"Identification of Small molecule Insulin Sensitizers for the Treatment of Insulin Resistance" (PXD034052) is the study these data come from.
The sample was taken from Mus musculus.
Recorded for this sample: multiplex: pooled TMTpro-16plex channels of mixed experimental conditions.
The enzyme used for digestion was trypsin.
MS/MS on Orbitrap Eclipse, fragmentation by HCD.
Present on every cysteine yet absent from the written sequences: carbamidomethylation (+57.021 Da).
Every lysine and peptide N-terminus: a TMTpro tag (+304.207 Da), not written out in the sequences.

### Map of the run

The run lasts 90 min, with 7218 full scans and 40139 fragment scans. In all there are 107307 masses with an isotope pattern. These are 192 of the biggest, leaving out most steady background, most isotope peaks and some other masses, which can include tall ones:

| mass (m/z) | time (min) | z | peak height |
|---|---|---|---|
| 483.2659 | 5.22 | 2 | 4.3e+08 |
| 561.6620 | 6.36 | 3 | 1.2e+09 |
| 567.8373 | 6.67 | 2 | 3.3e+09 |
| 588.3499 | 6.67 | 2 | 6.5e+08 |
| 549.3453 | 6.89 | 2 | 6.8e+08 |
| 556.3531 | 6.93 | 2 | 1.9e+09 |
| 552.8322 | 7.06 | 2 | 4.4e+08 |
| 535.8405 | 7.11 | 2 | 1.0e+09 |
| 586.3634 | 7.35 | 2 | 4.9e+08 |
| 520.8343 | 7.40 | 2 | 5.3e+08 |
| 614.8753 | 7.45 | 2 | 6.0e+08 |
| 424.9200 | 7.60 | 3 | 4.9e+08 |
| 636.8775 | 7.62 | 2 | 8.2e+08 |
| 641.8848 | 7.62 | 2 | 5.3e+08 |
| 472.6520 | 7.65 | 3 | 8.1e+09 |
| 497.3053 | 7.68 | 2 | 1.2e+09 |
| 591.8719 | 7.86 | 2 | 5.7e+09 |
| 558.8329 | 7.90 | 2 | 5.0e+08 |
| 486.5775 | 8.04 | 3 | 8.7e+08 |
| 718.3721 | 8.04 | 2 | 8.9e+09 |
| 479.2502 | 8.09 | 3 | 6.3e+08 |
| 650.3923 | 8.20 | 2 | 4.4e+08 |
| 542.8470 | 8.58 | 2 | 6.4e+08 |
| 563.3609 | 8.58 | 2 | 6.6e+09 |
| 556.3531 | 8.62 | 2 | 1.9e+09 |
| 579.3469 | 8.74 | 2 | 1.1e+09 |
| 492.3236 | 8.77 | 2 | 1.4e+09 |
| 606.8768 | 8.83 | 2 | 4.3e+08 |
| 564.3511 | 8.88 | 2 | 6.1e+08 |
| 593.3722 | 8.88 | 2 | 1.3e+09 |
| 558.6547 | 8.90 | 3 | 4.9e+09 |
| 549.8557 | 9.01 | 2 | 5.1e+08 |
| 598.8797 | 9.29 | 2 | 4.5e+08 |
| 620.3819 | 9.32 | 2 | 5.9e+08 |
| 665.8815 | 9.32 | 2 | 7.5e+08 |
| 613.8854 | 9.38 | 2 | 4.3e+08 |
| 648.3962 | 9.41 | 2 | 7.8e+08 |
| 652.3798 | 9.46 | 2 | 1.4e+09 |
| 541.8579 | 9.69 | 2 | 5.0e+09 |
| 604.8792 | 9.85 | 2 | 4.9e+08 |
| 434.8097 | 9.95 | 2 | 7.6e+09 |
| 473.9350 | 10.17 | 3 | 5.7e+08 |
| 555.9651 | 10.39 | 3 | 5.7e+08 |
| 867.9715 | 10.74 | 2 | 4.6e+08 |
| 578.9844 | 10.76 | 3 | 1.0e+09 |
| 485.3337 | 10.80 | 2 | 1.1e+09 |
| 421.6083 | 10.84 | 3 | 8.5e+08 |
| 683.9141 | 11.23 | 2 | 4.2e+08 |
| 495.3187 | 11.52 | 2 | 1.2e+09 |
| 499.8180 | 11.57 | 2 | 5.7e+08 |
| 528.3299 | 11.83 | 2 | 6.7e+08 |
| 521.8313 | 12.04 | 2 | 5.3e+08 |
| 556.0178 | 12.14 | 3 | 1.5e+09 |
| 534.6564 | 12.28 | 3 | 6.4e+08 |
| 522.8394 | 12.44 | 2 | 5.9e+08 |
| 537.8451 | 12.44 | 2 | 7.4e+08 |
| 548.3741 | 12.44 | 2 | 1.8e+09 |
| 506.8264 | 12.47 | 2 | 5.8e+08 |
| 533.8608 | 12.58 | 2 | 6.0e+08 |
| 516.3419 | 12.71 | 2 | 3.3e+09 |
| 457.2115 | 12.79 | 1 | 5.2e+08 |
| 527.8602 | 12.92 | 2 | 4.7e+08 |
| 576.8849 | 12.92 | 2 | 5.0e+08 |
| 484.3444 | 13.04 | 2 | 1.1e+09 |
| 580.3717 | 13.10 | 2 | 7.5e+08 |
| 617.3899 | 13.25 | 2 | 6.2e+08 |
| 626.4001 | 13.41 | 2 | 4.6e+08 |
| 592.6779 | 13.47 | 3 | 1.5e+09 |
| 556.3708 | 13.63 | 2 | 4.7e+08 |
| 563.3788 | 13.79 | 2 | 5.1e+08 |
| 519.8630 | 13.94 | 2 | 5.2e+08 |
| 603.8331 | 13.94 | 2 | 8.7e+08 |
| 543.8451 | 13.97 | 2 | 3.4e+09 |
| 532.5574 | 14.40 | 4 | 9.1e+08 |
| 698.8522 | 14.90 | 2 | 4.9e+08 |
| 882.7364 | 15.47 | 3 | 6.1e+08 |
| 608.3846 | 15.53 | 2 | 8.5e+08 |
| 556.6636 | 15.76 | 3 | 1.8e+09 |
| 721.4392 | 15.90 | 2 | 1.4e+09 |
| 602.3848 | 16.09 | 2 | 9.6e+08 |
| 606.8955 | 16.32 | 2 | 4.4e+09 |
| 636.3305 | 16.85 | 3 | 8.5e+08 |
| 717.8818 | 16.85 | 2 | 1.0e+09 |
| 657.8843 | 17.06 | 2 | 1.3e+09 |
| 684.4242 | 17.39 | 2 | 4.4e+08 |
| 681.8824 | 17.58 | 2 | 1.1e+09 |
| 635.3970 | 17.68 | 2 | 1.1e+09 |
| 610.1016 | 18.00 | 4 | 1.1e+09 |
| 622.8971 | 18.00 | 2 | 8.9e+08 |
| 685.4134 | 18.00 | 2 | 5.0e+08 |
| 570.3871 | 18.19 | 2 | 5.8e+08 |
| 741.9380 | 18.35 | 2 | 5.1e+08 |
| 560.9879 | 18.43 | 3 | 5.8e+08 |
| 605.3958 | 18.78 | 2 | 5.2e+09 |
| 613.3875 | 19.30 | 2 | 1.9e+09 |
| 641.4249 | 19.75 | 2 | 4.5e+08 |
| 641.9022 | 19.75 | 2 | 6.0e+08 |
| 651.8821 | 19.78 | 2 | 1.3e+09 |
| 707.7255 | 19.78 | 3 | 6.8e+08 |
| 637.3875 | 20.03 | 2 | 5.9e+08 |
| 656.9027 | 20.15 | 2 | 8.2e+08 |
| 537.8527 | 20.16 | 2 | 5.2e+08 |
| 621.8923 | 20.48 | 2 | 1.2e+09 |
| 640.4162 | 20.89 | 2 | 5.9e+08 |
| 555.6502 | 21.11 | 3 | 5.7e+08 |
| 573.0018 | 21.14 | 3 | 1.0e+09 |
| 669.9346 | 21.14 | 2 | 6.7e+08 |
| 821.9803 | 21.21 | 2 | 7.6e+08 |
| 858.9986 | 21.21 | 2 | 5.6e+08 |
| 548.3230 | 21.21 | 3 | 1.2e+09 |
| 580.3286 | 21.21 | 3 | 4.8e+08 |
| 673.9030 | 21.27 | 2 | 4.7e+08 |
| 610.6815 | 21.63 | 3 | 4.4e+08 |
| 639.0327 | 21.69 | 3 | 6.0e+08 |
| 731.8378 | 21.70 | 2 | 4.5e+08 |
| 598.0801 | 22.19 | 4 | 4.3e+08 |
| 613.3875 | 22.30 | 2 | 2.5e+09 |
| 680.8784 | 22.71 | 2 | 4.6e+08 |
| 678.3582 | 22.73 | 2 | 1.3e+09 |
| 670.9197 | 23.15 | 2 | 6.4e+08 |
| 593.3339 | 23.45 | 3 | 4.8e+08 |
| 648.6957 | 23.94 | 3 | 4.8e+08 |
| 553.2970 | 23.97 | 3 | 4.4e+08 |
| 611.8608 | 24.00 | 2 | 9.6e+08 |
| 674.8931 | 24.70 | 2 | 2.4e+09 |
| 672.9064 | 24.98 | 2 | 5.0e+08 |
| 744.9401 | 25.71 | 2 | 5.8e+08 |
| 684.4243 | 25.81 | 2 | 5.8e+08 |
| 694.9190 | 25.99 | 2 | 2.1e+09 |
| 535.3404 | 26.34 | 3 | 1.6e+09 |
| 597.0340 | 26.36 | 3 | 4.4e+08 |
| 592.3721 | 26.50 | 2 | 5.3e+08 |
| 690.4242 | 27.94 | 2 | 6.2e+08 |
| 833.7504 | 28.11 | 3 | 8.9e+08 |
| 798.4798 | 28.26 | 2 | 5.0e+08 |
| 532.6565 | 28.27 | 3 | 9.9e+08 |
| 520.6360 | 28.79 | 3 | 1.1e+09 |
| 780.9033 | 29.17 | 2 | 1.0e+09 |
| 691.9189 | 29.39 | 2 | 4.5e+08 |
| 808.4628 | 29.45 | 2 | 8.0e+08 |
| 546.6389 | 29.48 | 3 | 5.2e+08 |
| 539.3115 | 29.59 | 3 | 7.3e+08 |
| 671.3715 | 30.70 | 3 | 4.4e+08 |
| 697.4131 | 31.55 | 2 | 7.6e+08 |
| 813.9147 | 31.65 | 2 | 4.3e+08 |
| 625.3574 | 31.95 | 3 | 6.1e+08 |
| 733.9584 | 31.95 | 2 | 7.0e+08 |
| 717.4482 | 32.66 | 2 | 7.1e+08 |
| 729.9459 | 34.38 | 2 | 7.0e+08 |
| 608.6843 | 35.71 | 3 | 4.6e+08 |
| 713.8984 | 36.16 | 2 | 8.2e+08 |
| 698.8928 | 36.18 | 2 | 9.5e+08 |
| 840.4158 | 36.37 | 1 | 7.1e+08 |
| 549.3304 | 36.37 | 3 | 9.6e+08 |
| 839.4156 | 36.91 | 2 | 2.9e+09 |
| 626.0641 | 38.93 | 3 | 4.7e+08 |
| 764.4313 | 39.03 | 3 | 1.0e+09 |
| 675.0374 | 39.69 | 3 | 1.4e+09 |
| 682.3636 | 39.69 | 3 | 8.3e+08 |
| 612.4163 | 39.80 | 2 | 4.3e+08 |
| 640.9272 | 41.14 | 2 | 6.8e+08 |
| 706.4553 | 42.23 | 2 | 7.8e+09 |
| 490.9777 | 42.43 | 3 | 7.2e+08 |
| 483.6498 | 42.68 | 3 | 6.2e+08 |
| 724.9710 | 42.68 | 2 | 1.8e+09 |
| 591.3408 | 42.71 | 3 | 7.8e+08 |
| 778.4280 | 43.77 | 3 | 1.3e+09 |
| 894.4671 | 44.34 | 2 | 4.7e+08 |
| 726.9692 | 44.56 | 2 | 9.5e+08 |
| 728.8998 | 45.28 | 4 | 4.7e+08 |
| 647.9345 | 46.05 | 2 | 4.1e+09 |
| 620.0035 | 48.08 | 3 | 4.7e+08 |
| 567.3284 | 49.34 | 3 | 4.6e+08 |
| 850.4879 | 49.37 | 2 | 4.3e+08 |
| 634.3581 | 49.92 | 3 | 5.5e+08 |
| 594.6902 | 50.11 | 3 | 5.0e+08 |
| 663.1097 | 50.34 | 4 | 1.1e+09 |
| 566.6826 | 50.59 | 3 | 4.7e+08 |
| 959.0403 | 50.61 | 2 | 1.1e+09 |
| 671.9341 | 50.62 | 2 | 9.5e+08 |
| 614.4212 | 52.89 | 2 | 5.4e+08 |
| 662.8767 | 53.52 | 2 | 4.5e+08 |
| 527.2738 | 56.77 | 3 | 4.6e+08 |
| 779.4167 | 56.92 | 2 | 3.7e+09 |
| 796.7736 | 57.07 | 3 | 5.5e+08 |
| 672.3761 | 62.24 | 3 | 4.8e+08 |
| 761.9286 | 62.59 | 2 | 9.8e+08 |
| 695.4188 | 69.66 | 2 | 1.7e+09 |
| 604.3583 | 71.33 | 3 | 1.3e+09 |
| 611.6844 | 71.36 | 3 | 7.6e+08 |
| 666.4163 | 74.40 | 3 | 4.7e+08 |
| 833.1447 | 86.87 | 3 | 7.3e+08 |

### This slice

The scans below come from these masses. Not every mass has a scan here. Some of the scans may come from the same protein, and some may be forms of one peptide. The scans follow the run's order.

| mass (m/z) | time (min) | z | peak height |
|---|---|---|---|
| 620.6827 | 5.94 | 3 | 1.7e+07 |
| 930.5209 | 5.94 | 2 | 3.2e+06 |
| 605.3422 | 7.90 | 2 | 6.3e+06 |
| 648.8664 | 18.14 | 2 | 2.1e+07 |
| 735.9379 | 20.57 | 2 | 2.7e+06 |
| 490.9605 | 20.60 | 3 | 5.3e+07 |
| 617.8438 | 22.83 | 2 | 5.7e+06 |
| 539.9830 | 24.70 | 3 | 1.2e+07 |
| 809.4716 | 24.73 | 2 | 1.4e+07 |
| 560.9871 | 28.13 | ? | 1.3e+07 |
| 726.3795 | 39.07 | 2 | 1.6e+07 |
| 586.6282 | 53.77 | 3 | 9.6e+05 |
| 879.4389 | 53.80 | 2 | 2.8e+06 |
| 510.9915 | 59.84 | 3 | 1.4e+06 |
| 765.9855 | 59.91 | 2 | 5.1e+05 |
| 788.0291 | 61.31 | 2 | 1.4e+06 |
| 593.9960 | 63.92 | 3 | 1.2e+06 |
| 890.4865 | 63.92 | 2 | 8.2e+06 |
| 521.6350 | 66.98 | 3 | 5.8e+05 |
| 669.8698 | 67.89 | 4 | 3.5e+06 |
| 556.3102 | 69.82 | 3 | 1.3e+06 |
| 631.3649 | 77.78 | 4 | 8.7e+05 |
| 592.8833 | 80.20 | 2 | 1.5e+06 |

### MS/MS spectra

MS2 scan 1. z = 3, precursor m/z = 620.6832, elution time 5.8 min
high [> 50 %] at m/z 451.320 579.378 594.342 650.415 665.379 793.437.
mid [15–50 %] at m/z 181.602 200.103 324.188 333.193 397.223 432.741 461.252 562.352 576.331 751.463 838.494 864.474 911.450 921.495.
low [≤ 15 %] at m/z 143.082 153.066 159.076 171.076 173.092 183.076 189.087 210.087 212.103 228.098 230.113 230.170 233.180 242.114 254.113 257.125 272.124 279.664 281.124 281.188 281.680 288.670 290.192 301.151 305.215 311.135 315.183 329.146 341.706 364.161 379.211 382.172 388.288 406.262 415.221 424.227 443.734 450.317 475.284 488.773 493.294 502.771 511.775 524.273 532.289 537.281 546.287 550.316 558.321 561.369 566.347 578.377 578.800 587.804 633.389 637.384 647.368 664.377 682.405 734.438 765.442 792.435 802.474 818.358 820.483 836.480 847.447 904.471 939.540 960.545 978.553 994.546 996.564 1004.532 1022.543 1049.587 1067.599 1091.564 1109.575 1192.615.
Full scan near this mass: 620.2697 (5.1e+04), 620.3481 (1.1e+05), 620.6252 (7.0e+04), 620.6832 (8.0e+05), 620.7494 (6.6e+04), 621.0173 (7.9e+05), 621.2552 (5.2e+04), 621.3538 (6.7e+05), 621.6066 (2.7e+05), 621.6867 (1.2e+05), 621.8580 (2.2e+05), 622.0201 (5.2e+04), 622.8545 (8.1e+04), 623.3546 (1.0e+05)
Ions assigned: y1+ +K at 451.320, y2+ +Q at 579.378, y2++ at 290.192, y3+ +A at 650.415, y4+ +T at 751.463, y5+ +S at 838.494, y6+ +T at 939.540, y7+ +G at 996.564, y8+ +A at 1067.599, b1+ +T at 406.262, b2+ +S at 493.294, b3+ +T at 594.342, b4+ +A at 665.379, b5+ +Q at 793.437, b6+ +A at 864.474, b7+ +G at 921.495, b8+ +T at 1022.543, b9+ +S at 1109.575, y2-H2O+ at 561.369, y2-NH3+ at 562.352, y2-NH3++ at 281.680, y3-NH3+ at 633.389, y4-NH3+ at 734.438, y5-H2O+ at 820.483, y7-H2O+ at 978.553, y8-H2O+ at 1049.587, b2-H2O+ at 475.284, b3-H2O+ at 576.331, b4-H2O+ at 647.368, b6-NH3+ at 847.447, b7-NH3+ at 904.471, b8-H2O+ at 1004.532, b9-H2O+ at 1091.564, b10-H2O+ at 1192.615, a3+ at 566.347, a4+ at 637.384, a5+ at 765.442, a6+ at 836.480, a8+ at 994.546, GT internal at 159.076, ST-H2O internal at 171.076, TA internal at 173.092, ST internal at 189.087, AQ internal at 200.103, AGT-H2O internal at 212.103, AGT internal at 230.113, QAG internal at 257.125, TAQ internal at 301.151, intact tag at 305.215
Best match: TSTAQAGTSTAQK (confidence 99%)

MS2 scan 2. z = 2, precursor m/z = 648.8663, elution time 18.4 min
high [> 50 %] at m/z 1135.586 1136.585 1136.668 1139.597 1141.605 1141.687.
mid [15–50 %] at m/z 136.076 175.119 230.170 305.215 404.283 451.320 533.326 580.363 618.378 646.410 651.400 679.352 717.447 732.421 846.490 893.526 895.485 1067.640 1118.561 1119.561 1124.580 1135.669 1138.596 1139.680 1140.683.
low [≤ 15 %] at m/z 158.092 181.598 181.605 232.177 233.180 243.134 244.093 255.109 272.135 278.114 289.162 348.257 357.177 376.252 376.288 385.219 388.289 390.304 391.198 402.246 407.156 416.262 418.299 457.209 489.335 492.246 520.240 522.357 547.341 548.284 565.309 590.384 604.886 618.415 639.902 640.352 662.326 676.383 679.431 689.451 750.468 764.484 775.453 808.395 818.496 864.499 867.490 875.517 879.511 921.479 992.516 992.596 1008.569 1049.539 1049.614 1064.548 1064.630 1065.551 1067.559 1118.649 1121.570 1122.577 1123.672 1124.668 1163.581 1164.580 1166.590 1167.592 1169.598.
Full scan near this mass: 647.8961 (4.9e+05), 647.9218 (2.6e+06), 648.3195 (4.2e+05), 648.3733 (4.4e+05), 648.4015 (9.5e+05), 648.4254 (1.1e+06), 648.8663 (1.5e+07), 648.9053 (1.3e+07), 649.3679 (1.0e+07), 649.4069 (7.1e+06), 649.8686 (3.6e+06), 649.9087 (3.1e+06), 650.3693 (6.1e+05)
Ions assigned: y1+ +R at 175.119, y2+ +N at 289.162, y3+ +I at 402.246, y4+ +Y at 565.309, y5+ +N at 679.352, y6+ +E at 808.395, y7+ +L at 921.479, b1+ +A at 376.252, b2+ +L at 489.335, b3+ +E at 618.378, b4+ +N at 732.421, b5+ +Y at 895.485, b6+ +I at 1008.569, y1-NH3+ at 158.092, y2-NH3+ at 272.135, y3-NH3+ at 385.219, y4-NH3+ at 548.284, y5-NH3+ at 662.326, a1+ at 348.257, a3+ at 590.384, a5+ at 867.490, p-NH3++ at 640.352, Imm-Y at 136.076, intact tag at 305.215
Best match: ALENYINR (confidence 99%)

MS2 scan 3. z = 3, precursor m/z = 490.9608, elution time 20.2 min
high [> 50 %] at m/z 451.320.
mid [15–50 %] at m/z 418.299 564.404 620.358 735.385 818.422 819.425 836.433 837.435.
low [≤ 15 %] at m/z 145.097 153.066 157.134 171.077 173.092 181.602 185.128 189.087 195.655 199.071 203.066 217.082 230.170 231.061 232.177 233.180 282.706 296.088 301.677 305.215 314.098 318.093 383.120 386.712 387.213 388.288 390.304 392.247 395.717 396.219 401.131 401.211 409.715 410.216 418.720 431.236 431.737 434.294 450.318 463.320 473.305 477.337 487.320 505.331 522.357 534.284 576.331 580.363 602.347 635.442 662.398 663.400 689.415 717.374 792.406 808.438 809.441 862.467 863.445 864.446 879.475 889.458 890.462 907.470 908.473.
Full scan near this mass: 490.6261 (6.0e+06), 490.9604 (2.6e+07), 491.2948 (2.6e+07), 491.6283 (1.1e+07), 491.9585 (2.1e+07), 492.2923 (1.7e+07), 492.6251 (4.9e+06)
Ions assigned: y1+ +K at 451.320, y2+ +L at 564.404, y2++ at 282.706, y3+ +A at 635.442, b1+ +L at 418.299, b2+ +S at 505.331, b3+ +D at 620.358, b4+ +D at 735.385, b5+ +T at 836.433, b6+ +A at 907.470, y1-NH3+ at 434.294, b2-H2O+ at 487.320, b3-H2O+ at 602.347, b4-H2O+ at 717.374, b5-H2O+ at 818.422, b6-H2O+ at 889.458, a1+ at 390.304, a2+ at 477.337, a5+ at 808.438, a6+ at 879.475, TA-CO internal at 145.097, AL-CO internal at 157.134, TA internal at 173.092, AL internal at 185.128, DT-CO internal at 189.087, DT-H2O internal at 199.071, SD internal at 203.066, DT internal at 217.082, DD internal at 231.061, SDD internal at 318.093, intact tag at 305.215, b5+ 13C at 837.435
Best match: LSDDTALK (confidence 99%)

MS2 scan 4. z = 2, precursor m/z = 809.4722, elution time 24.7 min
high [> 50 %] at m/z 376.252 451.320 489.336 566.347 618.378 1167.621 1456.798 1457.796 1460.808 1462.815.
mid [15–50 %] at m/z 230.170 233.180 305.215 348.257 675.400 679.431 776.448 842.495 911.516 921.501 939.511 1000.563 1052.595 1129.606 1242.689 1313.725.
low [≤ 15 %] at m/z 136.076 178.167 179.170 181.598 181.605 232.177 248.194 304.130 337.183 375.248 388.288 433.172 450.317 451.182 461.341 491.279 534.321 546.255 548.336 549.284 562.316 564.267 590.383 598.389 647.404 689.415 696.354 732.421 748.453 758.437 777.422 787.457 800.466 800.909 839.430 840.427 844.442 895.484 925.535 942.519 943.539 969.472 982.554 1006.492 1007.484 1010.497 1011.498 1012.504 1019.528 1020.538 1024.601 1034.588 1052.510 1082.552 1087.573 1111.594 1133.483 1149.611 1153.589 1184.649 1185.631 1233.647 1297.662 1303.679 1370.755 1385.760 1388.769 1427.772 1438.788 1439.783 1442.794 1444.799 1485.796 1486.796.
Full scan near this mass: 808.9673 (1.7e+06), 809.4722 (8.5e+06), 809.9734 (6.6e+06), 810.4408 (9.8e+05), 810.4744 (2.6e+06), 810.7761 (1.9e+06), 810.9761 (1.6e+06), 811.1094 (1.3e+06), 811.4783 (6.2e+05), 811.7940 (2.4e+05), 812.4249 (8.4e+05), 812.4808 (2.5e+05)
Ions assigned: y1+ +K at 451.320, y2+ +D at 566.347, y3+ +I at 679.431, y4+ +Y at 842.495, y5+ +T at 943.539, y6+ +G at 1000.563, y7+ +E at 1129.606, y8+ +I at 1242.689, b1+ +A at 376.252, b2+ +I at 489.336, b3+ +E at 618.378, b4+ +G at 675.400, b5+ +T at 776.448, b6+ +Y at 939.511, b7+ +I at 1052.595, b8+ +D at 1167.621, y2-H2O+ at 548.336, y5-H2O+ at 925.535, y6-H2O+ at 982.554, y7-H2O+ at 1111.594, b5-H2O+ at 758.437, b6-H2O+ at 921.501, b7-H2O+ at 1034.588, b8-H2O+ at 1149.611, a1+ at 348.257, a2+ at 461.341, a3+ at 590.383, a4+ at 647.404, a5+ at 748.453, a6+ at 911.516, a7+ at 1024.601, p-H2O++ at 800.466, EGTY internal at 451.182, Imm-Y at 136.076, intact tag at 305.215
Best match: AIEGTYIDK (confidence 99%)

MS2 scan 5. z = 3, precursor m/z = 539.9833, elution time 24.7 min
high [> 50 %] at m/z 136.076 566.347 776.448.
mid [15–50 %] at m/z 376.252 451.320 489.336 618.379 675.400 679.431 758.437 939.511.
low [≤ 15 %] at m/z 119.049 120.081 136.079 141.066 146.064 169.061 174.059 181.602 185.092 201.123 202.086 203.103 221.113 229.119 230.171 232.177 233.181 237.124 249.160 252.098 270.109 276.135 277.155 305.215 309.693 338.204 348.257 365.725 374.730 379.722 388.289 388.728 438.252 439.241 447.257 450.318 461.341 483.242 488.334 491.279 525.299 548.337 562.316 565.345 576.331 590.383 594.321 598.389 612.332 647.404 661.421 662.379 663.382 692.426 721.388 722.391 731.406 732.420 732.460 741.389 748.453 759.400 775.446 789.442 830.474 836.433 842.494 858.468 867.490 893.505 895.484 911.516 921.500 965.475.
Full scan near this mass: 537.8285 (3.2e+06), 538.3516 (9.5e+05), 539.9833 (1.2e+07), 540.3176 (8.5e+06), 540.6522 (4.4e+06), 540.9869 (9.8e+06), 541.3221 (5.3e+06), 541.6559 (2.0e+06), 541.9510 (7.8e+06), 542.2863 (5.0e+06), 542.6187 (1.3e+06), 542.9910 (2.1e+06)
Same neutral mass as scan 4, at another charge and at about the same time. Recurring here: that scan's b3+, b4+, b5+, b6+, y1+, y2+, y3+ and y4+.
Ions assigned: y1+ +K at 451.320, y2+ +D at 566.347, y3+ +I at 679.431, y4+ +Y at 842.494, b1+ +A at 376.252, b2+ +I at 489.336, b3+ +E at 618.379, b4+ +G at 675.400, b5+ +T at 776.448, b6+ +Y at 939.511, y2-H2O+ at 548.337, y3-H2O+ at 661.421, b5-H2O+ at 758.437, b6-H2O+ at 921.500, a1+ at 348.257, a2+ at 461.341, a3+ at 590.383, a4+ at 647.404, a5+ at 748.453, a6+ at 911.516, ID-CO internal at 201.123, ID internal at 229.119, YI-CO internal at 249.160, YI internal at 277.155, Imm-Y at 136.076, intact tag at 305.215
Best match: AIEGTYIDK (confidence 99%)

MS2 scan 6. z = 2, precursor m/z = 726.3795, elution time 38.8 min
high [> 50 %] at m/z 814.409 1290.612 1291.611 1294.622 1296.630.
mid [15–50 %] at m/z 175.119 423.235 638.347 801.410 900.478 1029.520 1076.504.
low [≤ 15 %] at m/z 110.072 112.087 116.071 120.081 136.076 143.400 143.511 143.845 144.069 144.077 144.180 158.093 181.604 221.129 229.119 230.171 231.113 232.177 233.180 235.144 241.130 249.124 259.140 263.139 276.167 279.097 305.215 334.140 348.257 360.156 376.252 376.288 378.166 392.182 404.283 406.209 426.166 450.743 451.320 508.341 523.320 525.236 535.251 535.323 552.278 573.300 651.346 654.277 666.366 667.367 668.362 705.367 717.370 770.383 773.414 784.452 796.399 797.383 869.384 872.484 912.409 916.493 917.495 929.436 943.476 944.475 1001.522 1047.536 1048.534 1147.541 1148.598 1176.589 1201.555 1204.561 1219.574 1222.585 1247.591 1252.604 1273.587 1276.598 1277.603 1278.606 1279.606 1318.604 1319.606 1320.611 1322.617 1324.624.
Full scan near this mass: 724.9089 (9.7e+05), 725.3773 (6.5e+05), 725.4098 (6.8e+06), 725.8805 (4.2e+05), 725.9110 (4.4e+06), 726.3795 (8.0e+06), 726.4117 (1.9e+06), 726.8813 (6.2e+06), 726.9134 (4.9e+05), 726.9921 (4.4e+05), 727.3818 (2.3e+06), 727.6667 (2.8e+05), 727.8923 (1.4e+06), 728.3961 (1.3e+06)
Ions assigned: none made
Best match: unassigned

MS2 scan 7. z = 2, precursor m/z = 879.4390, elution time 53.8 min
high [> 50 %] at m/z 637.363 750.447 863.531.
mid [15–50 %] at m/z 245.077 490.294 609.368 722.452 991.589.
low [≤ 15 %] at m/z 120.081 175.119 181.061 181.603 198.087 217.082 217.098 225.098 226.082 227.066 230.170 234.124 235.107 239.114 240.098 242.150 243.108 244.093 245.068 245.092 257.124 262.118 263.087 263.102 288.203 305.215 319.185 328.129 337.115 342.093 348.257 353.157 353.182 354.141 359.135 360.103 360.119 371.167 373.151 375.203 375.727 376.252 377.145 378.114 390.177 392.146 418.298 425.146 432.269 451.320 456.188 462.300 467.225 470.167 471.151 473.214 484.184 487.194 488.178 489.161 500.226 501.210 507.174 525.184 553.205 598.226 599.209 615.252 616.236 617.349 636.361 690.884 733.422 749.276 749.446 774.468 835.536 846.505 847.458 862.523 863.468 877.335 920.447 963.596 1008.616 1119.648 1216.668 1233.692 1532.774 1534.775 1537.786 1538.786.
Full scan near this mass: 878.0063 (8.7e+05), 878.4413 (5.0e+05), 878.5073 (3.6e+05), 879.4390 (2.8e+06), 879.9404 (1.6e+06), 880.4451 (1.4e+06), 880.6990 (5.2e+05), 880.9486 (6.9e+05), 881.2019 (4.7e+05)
Ions assigned: y2+ +ED at 263.087, y3+ +D at 378.114, y4+ +F at 525.184, b1+ +A at 376.252, b2+ +N at 490.294, b3+ +F at 637.363, b4+ +L at 750.447, b5+ +L at 863.531, b6+ +Q at 991.589, b7+ +Q at 1119.648, b8+ +N at 1233.692, y2-H2O+ at 245.077, y3-H2O+ at 360.103, y4-H2O+ at 507.174, y6-H2O+ at 749.276, y7-H2O+ at 877.335, b4-NH3+ at 733.422, b5-NH3+ at 846.505, b8-NH3+ at 1216.668, a1+ at 348.257, a2+ at 462.300, a3+ at 609.368, a4+ at 722.452, a5+ at 835.536, a6+ at 963.596, NF-CO internal at 234.124, FD-CO internal at 235.107, LQ internal at 242.150, QN internal at 243.108, QQ internal at 257.124, NF internal at 262.118, FD internal at 263.102, QQN internal at 371.167, NFL internal at 375.203, NFD internal at 377.145, QNF internal at 390.177, FDE internal at 392.146, Imm-F at 120.081, intact tag at 305.215
Best match: ANFLLQQNFDED (confidence 99%)

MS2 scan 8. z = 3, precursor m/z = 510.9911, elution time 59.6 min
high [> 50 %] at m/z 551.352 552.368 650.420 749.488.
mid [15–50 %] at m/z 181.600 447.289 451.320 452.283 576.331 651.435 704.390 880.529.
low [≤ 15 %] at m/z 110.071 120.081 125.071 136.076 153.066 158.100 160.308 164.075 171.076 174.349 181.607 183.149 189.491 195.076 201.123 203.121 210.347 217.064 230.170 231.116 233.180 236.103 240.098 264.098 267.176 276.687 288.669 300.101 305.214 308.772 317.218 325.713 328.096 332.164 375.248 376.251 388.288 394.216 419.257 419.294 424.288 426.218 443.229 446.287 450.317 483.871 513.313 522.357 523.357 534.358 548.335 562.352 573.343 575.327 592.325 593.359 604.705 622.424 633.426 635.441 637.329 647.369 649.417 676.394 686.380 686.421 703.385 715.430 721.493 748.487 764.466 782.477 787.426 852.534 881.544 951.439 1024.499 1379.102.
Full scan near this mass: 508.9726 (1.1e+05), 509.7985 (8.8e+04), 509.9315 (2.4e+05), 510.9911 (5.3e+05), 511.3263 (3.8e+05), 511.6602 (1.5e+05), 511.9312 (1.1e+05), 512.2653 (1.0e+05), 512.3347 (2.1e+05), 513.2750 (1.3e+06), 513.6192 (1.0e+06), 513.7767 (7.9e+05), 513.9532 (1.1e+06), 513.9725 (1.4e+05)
Ions assigned: y1+ +K at 451.320, y2+ +T at 552.368, y2++ at 276.687, y3+ +V at 651.435, y4+ +M at 782.477, y5+ +V at 881.544, b1+ +F at 452.283, b2+ +V at 551.352, b3+ +V at 650.420, b4+ +V at 749.488, b5+ +M at 880.529, y2-H2O+ at 534.358, y3-H2O+ at 633.426, y3-H2O++ at 317.218, y4-H2O+ at 764.466, a1+ at 424.288, a2+ at 523.357, a3+ at 622.424, a4+ at 721.493, a5+ at 852.534, VT internal at 201.123, VM-CO internal at 203.121, VM internal at 231.116, MVT internal at 332.164, Imm-F at 120.081, intact tag at 305.214
Best match: FVVVMVTK (confidence 99%)

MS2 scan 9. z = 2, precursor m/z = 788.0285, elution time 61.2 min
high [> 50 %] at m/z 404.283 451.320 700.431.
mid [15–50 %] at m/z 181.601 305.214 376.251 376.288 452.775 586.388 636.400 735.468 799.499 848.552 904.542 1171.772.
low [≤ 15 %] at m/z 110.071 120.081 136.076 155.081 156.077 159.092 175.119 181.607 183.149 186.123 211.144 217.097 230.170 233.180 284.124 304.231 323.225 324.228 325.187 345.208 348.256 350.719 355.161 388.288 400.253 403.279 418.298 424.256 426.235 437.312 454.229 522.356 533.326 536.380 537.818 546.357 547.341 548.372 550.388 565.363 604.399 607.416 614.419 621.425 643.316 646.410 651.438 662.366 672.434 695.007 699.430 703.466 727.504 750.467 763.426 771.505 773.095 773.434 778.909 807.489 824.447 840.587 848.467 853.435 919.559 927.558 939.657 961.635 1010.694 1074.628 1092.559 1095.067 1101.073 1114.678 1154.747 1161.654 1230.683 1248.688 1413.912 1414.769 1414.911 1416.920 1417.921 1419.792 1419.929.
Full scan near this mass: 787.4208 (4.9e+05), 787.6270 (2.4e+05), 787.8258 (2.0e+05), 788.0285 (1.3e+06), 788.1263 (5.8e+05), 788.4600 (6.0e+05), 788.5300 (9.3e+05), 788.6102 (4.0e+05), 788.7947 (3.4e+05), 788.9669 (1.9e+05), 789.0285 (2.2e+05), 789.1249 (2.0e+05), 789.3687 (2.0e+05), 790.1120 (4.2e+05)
Ions assigned: y1+ +K at 451.320, y2+ +N at 565.363, y4+ +LG at 735.468, y5+ +I at 848.552, y6+ +L at 961.635, y8+ +PI at 1171.772, y8++ at 586.388, b1+ +V at 404.283, b3+ +PI at 614.419, b4+ +L at 727.504, b5+ +I at 840.587, b7+ +LG at 1010.694, y8-NH3+ at 1154.747, a1+ at 376.288, PIL internal at 324.228, PILI internal at 437.312, PILILG internal at 607.416, intact tag at 305.214
Best match: VPILILGNK (confidence 98%)

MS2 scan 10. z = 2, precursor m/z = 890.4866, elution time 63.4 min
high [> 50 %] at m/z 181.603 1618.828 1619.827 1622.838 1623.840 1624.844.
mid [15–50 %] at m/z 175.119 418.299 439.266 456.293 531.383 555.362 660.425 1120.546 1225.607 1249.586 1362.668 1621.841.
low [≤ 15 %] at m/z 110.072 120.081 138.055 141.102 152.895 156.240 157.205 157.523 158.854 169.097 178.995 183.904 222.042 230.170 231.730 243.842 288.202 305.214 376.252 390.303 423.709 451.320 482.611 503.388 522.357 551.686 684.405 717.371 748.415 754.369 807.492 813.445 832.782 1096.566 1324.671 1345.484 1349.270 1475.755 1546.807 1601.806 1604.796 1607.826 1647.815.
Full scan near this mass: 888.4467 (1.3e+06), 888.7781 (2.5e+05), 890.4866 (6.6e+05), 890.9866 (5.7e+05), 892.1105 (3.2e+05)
Ions assigned: y1+ +R at 175.119, y2+ +L at 288.202, y4+ +PA at 456.293, y5+ +V at 555.362, y6+ +E at 684.405, y7+ +E at 813.445, y9+ +FC at 1120.546, y10+ +E at 1249.586, y11+ +I at 1362.668, b1+ +L at 418.299, b2+ +I at 531.383, b3+ +E at 660.425, b4+ +F at 807.492, b6+ +CE at 1096.566, b7+ +E at 1225.607, b8+ +V at 1324.671, y4-NH3+ at 439.266, a1+ at 390.303, a2+ at 503.388, Imm-F at 120.081, intact tag at 305.214
Best match: LIEFCEEVPALR (confidence 99%)

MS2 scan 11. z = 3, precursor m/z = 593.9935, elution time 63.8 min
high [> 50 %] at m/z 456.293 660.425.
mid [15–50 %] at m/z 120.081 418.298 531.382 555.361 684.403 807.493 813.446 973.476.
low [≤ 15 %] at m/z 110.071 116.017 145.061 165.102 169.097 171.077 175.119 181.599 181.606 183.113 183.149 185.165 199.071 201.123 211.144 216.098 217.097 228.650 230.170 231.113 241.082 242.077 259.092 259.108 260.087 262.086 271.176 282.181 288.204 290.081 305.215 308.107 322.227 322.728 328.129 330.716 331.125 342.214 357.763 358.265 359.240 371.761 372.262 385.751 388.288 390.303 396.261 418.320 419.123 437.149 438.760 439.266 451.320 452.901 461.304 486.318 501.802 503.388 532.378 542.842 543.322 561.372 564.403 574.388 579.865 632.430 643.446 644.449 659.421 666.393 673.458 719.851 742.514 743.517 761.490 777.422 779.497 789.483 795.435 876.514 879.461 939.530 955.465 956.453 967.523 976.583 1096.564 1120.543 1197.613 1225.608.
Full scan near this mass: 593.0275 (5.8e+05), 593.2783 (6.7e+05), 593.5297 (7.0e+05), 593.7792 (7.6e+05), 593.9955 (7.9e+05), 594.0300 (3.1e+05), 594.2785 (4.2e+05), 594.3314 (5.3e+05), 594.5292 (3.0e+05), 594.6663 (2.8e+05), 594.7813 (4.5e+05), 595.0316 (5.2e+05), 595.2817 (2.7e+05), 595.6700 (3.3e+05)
The same neutral mass as scan 10, at another charge and at about the same time. Shared peaks include scan 10's b7+, y1+, y2+, y4+, y5+, y6+, y7+ and y9+.
Ions assigned: y1+ +R at 175.119, y2+ +L at 288.204, y3+ +A at 359.240, y4+ +P at 456.293, y4++ at 228.650, y5+ +V at 555.361, y6+ +E at 684.403, y7+ +E at 813.446, y8+ +C at 973.476, y9+ +F at 1120.543, b1+ +L at 418.298, b2+ +I at 531.382, b3+ +E at 660.425, b4+ +F at 807.493, b5+ +C at 967.523, b6+ +E at 1096.564, b7+ +E at 1225.608, y2-NH3+ at 271.176, y3-NH3+ at 342.214, y4-NH3+ at 439.266, y6-H2O+ at 666.393, y7-H2O+ at 795.435, y8-H2O+ at 955.465, y8-NH3+ at 956.453, b4-H2O+ at 789.483, a1+ at 390.303, a2+ at 503.388, a3+ at 632.430, a4+ at 779.497, a5+ at 939.530, a7+ at 1197.613, PA internal at 169.097, EE-H2O internal at 241.082, EE internal at 259.092, CE-CO internal at 262.086, PAL internal at 282.181, CE internal at 290.081, FC internal at 308.107, CEE internal at 419.123, EFC internal at 437.149, Imm-F at 120.081, intact tag at 305.215
Best match: LIEFCEEVPALR (confidence 99%)

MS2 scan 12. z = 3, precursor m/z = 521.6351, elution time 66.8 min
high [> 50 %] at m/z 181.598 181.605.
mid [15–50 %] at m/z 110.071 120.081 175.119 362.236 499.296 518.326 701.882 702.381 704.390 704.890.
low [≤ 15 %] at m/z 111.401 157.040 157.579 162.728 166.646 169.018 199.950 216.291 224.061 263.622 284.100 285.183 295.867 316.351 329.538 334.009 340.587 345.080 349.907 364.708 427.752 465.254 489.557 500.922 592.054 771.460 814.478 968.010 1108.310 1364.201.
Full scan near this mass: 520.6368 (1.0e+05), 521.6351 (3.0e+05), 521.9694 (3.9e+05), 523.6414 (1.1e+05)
Ions assigned: none made
Best match: not identified

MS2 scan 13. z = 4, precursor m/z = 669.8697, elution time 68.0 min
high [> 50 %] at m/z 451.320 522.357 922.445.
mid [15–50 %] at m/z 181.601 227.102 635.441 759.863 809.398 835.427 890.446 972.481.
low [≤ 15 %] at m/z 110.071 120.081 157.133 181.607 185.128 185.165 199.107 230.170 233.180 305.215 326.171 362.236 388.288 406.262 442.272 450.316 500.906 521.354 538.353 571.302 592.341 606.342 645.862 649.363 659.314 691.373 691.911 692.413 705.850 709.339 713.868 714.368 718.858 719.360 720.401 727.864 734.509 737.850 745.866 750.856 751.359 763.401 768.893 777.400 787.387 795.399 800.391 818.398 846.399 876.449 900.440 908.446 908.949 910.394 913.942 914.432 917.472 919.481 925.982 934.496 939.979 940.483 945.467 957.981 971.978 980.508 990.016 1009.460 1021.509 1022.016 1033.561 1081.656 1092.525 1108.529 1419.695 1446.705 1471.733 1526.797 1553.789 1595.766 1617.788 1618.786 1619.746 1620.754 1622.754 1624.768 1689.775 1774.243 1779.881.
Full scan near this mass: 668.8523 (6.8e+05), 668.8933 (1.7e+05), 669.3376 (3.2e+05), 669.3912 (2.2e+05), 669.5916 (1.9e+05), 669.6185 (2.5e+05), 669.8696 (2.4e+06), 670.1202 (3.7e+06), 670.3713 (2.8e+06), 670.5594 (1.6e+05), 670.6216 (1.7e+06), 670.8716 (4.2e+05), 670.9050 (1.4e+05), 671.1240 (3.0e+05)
Ions assigned: none made
Best match: unassigned

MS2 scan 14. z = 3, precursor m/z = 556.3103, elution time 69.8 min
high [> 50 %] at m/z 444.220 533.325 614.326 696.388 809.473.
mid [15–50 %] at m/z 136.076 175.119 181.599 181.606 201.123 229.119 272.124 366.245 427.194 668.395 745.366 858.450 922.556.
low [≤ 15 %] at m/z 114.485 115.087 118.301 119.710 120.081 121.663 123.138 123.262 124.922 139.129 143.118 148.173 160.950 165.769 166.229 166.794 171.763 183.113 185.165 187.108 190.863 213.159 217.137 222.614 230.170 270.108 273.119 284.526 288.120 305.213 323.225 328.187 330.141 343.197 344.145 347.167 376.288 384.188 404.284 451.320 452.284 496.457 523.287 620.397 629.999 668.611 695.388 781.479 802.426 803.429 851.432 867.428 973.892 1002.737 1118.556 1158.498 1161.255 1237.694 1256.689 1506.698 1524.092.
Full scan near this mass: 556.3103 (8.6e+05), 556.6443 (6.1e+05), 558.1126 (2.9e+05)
Ions assigned: y1+ +R at 175.119, y3+ +GD at 347.167, y4+ +P at 444.220, y4++ at 222.614, y6+ +GI at 614.326, y7+ +M at 745.366, y8+ +L at 858.450, b1+ +V at 404.284, b2+ +E at 533.325, b3+ +Y at 696.388, b4+ +L at 809.473, b5+ +L at 922.556, y2-NH3+ at 273.119, y3-NH3+ at 330.141, y4-NH3+ at 427.194, a1+ at 376.288, a3+ at 668.395, a4+ at 781.479, PGD internal at 270.108, Imm-Y at 136.076, intact tag at 305.213
Best match: VEYLLMGIPGDR (confidence 99%)

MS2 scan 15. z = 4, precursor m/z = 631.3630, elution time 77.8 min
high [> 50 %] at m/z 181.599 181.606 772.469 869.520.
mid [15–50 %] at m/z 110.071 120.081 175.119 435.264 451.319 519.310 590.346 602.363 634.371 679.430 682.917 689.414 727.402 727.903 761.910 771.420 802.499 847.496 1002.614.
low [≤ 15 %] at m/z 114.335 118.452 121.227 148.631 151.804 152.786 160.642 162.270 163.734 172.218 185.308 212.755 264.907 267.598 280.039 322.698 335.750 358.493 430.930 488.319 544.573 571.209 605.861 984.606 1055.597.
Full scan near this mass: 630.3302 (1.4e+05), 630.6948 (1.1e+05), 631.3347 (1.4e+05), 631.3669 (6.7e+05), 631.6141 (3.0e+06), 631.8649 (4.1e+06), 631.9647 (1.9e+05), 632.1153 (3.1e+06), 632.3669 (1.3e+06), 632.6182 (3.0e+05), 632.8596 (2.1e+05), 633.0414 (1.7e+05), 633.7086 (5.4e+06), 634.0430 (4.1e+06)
Ions assigned: y1+ +R at 175.119, y4+ +SLL at 488.319, y5+ +N at 602.363, y7+ +GL at 772.469, y8+ +P at 869.520, y8++ at 435.264, b2+ +VD at 519.310, b3+ +A at 590.346, b4+ +V at 689.414, b5+ +L at 802.499, b7+ +VT at 1002.614, b9++ +HA at 605.861, b10++ +G at 634.371, b12++ +AD at 727.402, b7-H2O+ at 984.606, b13-H2O++ at 761.910, Imm-H at 110.071, b12++ 13C at 727.903
Best match: VDAVLVTHAGADSLPGLNSLLR (confidence 99%)

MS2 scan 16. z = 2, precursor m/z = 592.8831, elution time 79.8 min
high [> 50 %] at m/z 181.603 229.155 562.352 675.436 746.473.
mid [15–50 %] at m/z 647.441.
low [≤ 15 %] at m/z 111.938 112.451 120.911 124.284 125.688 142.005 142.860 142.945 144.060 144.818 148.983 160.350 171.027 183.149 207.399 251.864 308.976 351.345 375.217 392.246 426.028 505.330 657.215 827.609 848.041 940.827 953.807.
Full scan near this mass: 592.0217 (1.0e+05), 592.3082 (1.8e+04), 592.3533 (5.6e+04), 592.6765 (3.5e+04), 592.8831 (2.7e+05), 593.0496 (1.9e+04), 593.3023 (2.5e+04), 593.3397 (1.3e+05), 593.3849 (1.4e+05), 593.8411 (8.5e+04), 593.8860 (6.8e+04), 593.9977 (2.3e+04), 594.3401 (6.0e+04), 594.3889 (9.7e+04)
Ions assigned: y2+ +PL at 229.155, b1+ +S at 392.246, b2+ +L at 505.330, b3+ +G at 562.352, b4+ +I at 675.436, b5+ +A at 746.473, a4+ at 647.441
Best match: SLGIAPLPL (confidence 99%)

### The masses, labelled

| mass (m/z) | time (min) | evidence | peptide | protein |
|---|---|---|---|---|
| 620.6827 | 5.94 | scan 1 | TSTAQAGTSTAQK | Ifi211 (or a close relative) |
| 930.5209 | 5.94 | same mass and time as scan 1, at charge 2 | TSTAQAGTSTAQK | Ifi211 (or a close relative) |
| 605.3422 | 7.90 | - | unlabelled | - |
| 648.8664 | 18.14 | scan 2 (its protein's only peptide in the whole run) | ALENYINR | Lsm8 (rests on one peptide) |
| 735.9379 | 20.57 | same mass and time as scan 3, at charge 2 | LSDDTALK | Rad23b |
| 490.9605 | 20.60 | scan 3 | LSDDTALK | Rad23b |
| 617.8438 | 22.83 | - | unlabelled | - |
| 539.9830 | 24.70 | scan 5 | AIEGTYIDK | Rps11 |
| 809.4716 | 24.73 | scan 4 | AIEGTYIDK | Rps11 |
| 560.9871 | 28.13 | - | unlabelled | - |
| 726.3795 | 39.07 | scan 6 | unlabelled | - |
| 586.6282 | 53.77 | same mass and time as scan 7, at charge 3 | ANFLLQQNFDED | Rad23b |
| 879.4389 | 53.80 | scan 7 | ANFLLQQNFDED | Rad23b |
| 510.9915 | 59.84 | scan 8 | FVVVMVTK | Rad23b (or a close relative) |
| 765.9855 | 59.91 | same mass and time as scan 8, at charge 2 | FVVVMVTK | Rad23b (or a close relative) |
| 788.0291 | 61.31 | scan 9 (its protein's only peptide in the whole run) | VPILILGNK | Sar1a (or a close relative) (rests on one peptide) |
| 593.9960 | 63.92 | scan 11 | LIEFCEEVPALR | Ifi211 |
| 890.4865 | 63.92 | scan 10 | LIEFCEEVPALR | Ifi211 |
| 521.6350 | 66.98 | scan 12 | unlabelled | - |
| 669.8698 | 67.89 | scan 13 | unlabelled | - |
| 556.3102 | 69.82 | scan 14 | VEYLLMGIPGDR | Rad23b |
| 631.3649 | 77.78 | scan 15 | VDAVLVTHAGADSLPGLNSLLR | Map1s |
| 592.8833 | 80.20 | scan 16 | SLGIAPLPL | Map1s |

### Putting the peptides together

- Scans 1, 10 and 11: 2 peptides of Interferon-activable protein 211 (Ifi211, P0DOV1). These scans cover residues 65-76 and 143-155 of its 425 residues. 1 of the peptides could also come from a close relative.
- Scans 3, 7, 8 and 14: 4 peptides of UV excision repair protein RAD23 homolog B (Rad23b, P54728). These scans cover residues 53-60, 69-76, 222-233 and 405-416 of its 416 residues. 1 of the peptides could also come from a close relative.
- Scans 15 and 16: 2 peptides of Microtubule-associated protein 1S (Map1s, Q8C052). These scans cover residues 278-299 and 357-365 of its 973 residues.